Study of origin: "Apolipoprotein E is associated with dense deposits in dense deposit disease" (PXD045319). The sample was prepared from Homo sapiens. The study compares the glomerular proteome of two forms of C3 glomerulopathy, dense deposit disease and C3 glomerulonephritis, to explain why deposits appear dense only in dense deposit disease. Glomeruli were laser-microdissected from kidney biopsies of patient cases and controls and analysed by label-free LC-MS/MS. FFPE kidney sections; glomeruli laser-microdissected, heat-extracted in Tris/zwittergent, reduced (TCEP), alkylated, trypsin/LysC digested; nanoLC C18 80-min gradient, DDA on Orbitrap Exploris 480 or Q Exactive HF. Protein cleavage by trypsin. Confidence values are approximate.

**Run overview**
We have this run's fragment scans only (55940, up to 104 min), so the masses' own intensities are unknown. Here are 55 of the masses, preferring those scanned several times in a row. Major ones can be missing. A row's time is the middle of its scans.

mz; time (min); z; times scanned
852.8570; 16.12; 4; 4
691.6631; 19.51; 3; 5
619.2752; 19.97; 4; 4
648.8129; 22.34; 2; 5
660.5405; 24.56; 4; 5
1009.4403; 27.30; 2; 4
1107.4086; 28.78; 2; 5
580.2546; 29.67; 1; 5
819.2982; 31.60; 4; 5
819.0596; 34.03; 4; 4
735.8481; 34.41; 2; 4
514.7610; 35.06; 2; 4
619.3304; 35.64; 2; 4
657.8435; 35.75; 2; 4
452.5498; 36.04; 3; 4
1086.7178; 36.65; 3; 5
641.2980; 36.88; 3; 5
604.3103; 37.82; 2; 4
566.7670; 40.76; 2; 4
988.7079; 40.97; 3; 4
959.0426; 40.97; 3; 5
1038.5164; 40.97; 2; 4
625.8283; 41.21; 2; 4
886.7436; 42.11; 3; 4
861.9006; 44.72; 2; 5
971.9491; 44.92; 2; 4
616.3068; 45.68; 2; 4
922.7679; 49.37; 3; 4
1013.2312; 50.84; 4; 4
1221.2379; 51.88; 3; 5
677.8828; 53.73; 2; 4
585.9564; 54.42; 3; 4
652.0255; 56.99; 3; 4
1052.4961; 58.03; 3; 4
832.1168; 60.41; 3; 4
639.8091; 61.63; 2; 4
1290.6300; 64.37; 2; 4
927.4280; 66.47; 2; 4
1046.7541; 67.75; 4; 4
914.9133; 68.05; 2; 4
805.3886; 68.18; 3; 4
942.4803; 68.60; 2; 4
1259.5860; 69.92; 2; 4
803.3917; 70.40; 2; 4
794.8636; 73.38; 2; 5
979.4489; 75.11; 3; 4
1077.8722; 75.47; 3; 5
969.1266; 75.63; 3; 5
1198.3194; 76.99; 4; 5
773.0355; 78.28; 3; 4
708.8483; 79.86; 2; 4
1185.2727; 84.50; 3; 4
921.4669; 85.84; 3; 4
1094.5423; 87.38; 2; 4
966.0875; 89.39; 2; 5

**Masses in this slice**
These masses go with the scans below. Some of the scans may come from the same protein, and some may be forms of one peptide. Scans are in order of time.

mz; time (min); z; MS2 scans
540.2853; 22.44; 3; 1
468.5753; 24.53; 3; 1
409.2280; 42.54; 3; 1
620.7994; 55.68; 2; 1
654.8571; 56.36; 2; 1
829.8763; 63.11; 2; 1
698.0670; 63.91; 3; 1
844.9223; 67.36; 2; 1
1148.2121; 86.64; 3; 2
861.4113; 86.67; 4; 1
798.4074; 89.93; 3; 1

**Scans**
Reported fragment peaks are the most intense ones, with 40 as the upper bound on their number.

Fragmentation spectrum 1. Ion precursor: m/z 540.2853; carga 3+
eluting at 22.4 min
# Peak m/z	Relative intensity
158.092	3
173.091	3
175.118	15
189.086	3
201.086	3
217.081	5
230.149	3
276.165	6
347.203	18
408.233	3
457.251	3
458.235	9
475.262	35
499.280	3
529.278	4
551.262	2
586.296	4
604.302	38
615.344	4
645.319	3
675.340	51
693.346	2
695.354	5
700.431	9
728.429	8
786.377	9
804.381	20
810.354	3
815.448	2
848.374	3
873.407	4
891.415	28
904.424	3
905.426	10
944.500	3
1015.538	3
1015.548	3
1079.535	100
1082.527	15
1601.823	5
First choice: TKKQELSEAEQATR - high, 99%
Labelled peaks: 175.118 is y1+ +R, 276.165 is y2+ +T, 347.203 is y3+ +A, 475.262 is y4+ +Q, 604.302 is y5+ +E, 675.340 is y6+ +A, 804.381 is y7+ +E, 891.415 is y8+ +S, 695.354 is y12++, 230.149 is b2+ +TK, 615.344 is b5+ +KQE, 728.429 is b6+ +L, 408.233 is b7++ +S, 944.500 is b8+ +E, 1015.538 is b9+ +A, 158.092 is y1-NH3+, 457.251 is y4-H2O+, 458.235 is y4-NH3+, 586.296 is y5-H2O+, 786.377 is y7-H2O+, 873.407 is y8-H2O+, 700.431 is a6+, 173.091 is AT internal, 189.086 is SE-CO internal, 201.086 is EA internal, 217.081 is SE internal

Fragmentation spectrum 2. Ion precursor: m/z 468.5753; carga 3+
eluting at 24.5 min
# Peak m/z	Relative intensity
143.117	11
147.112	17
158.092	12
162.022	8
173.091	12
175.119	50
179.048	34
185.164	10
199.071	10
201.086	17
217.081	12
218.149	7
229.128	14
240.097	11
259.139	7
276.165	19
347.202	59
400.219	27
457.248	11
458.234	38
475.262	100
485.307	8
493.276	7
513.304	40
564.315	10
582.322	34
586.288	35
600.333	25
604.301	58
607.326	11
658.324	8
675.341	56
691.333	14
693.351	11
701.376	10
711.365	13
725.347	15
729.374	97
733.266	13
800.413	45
Relative to scan 1, this peptide measures about 215.13 Da lighter. Recurring here: that scan's y1+, y2+, y3+, y4+, y5+ and y6+. Shifted by that mass: that scan's b5+ to 400.219 (b3+ here), b6+ to 513.304 (b4+ here), b8+ to 729.374 (b6+ here), b9+ to 800.413 (b7+ here).
First choice: K[Methyl]QELSEAEQATR - fairly high, 85%
Labelled peaks: 175.119 is y1+ +R, 276.165 is y2+ +T, 347.202 is y3+ +A, 475.262 is y4+ +Q, 604.301 is y5+ +E, 675.341 is y6+ +A, 400.219 is b3+ +K[Methyl]QE, 513.304 is b4+ +L, 600.333 is b5+ +S, 729.374 is b6+ +E, 800.413 is b7+ +A, 158.092 is y1-NH3+, 259.139 is y2-NH3+, 457.248 is y4-H2O+, 458.234 is y4-NH3+, 229.128 is y4-H2O++, 586.288 is y5-H2O+, 582.322 is b5-H2O+, 711.365 is b6-H2O+, 485.307 is a4+, 173.091 is AT internal, 199.071 is SE-H2O internal, 201.086 is EA internal, 217.081 is SE internal

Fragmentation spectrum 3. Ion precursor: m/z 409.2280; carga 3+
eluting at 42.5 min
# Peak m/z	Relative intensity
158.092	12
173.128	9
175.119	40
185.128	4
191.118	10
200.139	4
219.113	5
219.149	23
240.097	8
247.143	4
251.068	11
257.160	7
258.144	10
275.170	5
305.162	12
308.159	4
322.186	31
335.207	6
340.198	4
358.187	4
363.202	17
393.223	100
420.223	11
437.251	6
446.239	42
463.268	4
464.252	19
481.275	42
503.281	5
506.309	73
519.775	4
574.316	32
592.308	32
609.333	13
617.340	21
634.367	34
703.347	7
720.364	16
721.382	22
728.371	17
First choice: K[Methyl]GYTQQLAFR - fairly high, 85%
Labelled peaks: 175.119 is y1+ +R, 322.186 is y2+ +F, 393.223 is y3+ +A, 506.309 is y4+ +L, 634.367 is y5+ +Q, 200.139 is b2+ +K[Methyl]G, 363.202 is b3+ +Y, 464.252 is b4+ +T, 592.308 is b5+ +Q, 720.364 is b6+ +Q, 158.092 is y1-NH3+, 305.162 is y2-NH3+, 617.340 is y5-NH3+, 446.239 is b4-H2O+, 703.347 is b6-NH3+, 335.207 is a3+, 185.128 is LA internal, 191.118 is AF-CO internal, 219.113 is AF internal

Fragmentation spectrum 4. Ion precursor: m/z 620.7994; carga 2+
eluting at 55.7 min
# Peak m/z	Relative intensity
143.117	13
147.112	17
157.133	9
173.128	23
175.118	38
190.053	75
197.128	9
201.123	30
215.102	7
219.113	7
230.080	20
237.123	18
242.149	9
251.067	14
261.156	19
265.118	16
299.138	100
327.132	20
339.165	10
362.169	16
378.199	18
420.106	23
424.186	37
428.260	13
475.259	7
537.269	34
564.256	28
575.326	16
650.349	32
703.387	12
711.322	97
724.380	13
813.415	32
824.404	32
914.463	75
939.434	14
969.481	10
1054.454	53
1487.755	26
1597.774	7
First choice: YYTYLIM[Dioxidation]NK - fairly high, 90%
Labelled peaks: 147.112 is y1+ +K, 261.156 is y2+ +N, 424.186 is y3+ +M[Dioxidation], 537.269 is y4+ +I, 650.349 is y5+ +L, 813.415 is y6+ +Y, 914.463 is y7+ +T, 327.132 is b2+ +YY, 299.138 is a2+, 378.199 is TYL internal

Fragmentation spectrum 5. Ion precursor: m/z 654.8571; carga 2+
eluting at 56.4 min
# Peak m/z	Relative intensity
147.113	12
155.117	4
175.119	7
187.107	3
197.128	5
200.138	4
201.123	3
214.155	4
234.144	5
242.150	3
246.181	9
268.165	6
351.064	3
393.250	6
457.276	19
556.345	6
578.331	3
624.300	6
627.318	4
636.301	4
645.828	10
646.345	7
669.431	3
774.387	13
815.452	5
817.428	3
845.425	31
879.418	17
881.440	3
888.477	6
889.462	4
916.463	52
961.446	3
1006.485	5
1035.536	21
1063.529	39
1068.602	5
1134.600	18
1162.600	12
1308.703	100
First choice: RQPSSAFAAFVK - high, 99%
Labelled peaks: 147.113 is y1+ +K, 246.181 is y2+ +V, 393.250 is y3+ +F, 627.318 is b6+, 774.387 is b7+ +F, 845.425 is b8+ +A, 916.463 is b9+ +A, 1063.529 is b10+ +F, 1162.600 is b11+ +V, 1134.600 is y11-H2O+, 817.428 is a8+, 1035.536 is a10+, 646.345 is precursor-NH3++, 1308.703 is precursor+

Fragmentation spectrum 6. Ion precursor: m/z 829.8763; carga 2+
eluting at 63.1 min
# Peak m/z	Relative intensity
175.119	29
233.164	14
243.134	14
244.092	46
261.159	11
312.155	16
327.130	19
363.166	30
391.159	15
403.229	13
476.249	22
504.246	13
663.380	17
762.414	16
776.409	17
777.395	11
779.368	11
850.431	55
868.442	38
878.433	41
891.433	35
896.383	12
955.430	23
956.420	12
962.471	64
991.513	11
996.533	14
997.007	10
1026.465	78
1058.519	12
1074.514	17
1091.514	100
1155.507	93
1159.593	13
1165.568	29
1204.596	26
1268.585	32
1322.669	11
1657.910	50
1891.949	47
First choice: AGDFLEANYM[Oxidation]N[Deamidated]LQR - very low, 35%; AGDFLEAN[Deamidated]YM[Oxidation]NLQR - very low, 35%; AGDFLEANYM[Oxidation]NLQ[Deamidated]R - very low, 15%
The doubt is over which residue is modified.
Labelled peaks (top candidate): 175.119 is y1+ +R, 955.430 is y7+, 1026.465 is y8+ +A, 1155.507 is y9+ +E, 1268.585 is y10+ +L, 244.092 is b3+ +AGD, 391.159 is b4+ +F, 504.246 is b5+ +L, 891.433 is y7-CH4SO+, 962.471 is y8-CH4SO+, 1091.514 is y9-CH4SO+, 1204.596 is y10-CH4SO+, 363.166 is a4+, 476.249 is a5+

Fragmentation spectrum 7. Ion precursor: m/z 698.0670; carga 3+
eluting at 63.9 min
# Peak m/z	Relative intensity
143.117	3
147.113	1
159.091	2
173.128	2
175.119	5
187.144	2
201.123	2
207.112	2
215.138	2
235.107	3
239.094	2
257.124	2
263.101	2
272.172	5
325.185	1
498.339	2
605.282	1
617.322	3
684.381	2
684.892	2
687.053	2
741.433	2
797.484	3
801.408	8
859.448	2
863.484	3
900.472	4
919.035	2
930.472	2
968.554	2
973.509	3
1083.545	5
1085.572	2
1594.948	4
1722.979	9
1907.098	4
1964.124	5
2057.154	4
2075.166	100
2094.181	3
First choice: QGALELIK[Methyl]K[Methyl]GYTQQLAFR - fairly high, 90%
Labelled peaks: 175.119 is y1+ +R, 863.484 is y7+, 1083.545 is y9+ +GY, 684.381 is y11++ +K[Methyl]K[Methyl], 797.484 is y13++ +LI, 1722.979 is y14+ +E, 1907.098 is y16+ +AL, 1964.124 is y17+ +G, 257.124 is b3+ +QGA

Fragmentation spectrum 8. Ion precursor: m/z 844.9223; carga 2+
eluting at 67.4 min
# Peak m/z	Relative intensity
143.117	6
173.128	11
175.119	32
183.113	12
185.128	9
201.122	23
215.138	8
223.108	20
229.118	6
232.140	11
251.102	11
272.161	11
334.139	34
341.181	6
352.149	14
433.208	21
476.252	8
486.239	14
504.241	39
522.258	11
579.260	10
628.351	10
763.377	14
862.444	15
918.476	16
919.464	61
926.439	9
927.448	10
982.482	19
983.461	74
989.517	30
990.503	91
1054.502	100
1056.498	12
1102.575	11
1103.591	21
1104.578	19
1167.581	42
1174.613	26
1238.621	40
First choice: SYTVAIAGYALAQ[Deamidated]M[Oxidation]GR - fairly high, 95%
Labelled peaks: 175.119 is y1+ +R, 232.140 is y2+ +G, 579.260 is y5+ +AQ[Deamidated]M[Oxidation], 763.377 is y7+ +AL, 926.439 is y8+ +Y, 983.461 is y9+ +G, 1054.502 is y10+ +A, 1167.581 is y11+ +I, 1238.621 is y12+ +A, 251.102 is b2+ +SY, 352.149 is b3+ +T, 522.258 is b5+ +VA, 862.444 is y8-CH4SO+, 919.464 is y9-CH4SO+, 990.503 is y10-CH4SO+, 1174.613 is y12-CH4SO+, 334.139 is b3-H2O+, 433.208 is b4-H2O+, 504.241 is b5-H2O+, 223.108 is a2+, 173.128 is TV-CO internal, 183.113 is TV-H2O internal, 185.128 is AI internal, 201.122 is TV internal, 272.161 is TVA internal, 927.448 is y8+ isotope

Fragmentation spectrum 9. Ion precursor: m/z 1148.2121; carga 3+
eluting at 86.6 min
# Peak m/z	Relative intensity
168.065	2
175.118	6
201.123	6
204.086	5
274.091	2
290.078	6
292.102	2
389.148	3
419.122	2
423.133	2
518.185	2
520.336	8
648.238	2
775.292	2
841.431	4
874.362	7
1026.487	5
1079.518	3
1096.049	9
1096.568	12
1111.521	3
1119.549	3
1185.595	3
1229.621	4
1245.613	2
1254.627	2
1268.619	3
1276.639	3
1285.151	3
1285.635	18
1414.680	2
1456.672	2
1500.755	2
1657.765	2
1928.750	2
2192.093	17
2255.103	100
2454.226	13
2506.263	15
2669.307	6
First choice: DIC[Carbamidomethyl]EEQVNSLPGSITK[Methyl]AGDFLEANYM[Oxidation]NLQR - very low, 35%
Labelled peaks: 175.118 is y1+ +R, 1414.680 is y11+, 1657.765 is y14+ +AGD, 1079.518 is y19++, 2255.103 is y20+ +P, 1285.151 is y23++ +NSL, 389.148 is b3+ +DIC[Carbamidomethyl], 518.185 is b4+ +E, 775.292 is b6+ +EQ, 874.362 is b7+ +V, 1119.549 is y20-NH3++, 1276.639 is y23-NH3++, 201.123 is a2+, 290.078 is C[Carbamidomethyl]E internal, 419.122 is C[Carbamidomethyl]EE internal

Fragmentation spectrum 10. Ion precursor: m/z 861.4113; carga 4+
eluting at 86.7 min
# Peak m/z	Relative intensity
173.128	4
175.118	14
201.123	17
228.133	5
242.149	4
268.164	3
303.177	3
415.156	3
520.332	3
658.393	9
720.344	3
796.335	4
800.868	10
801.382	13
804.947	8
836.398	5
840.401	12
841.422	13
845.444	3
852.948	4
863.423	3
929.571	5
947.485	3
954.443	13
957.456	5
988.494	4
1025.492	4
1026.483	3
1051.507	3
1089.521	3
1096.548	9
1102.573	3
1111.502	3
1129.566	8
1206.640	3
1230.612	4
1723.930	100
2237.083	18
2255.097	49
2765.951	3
First choice: none found

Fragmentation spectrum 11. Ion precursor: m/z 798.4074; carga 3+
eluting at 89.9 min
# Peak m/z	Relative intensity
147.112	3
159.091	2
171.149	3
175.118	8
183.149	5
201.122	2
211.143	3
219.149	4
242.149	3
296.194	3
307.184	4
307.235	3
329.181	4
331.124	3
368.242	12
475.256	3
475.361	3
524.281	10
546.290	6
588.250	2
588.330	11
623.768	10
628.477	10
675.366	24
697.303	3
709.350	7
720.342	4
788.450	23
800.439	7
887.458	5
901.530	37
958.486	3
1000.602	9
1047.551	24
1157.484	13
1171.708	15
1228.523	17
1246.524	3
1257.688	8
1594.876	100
First choice: NNNEK[Formyl]DM[Oxidation]ALTAFVLISLQEAK - very low, 25%; [Formyl]-NNNEKDM[Oxidation]ALTAFVLISLQEAK - very low, 10%
The doubt is over which residue is modified.
Labelled peaks (top candidate): 147.112 is y1+ +K, 475.256 is y4+ +QEA, 588.330 is y5+ +L, 675.366 is y6+ +S, 788.450 is y7+ +I, 901.530 is y8+ +L, 1000.602 is y9+ +V, 588.250 is b10++, 1246.524 is b11+ +A, 623.768 is b11++, 697.303 is b12++ +F, 201.122 is y2-NH3+, 329.181 is y3-H2O+, 1157.484 is b10-H2O+, 1228.523 is b11-H2O+

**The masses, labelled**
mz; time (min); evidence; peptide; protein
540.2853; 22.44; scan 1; TKKQELSEAEQATR; C3
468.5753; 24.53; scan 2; K[Methyl]QELSEAEQATR; C3
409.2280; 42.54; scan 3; K[Methyl]GYTQQLAFR; C3
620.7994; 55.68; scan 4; YYTYLIM[Dioxidation]NK; C3
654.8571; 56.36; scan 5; RQPSSAFAAFVK; C3
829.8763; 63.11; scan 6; AGDFLEANYM[Oxidation]N[Deamidated]LQR (site uncertain); C3
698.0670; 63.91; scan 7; QGALELIK[Methyl]K[Methyl]GYTQQLAFR; C3
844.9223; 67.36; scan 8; SYTVAIAGYALAQ[Deamidated]M[Oxidation]GR; C3
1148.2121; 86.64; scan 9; DIC[Carbamidomethyl]EEQVNSLPGSITK[Methyl]AGDFLEANYM[Oxidation]NLQR (only a guess); C3, if the peptide is right
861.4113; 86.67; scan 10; unlabelled; -
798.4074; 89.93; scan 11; NNNEK[Formyl]DM[Oxidation]ALTAFVLISLQEAK (only a guess); C3, if the peptide is right

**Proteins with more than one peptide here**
- Scans 1, 2, 3, 4, 5, 6, 7 and 8: 8 peptides of Complement C3 (C3, P01024). These scans cover residues 426-439, 489-497, 1043-1071 and 1172-1201 of its 1663 residues. Scans 9 and 11 may belong here too.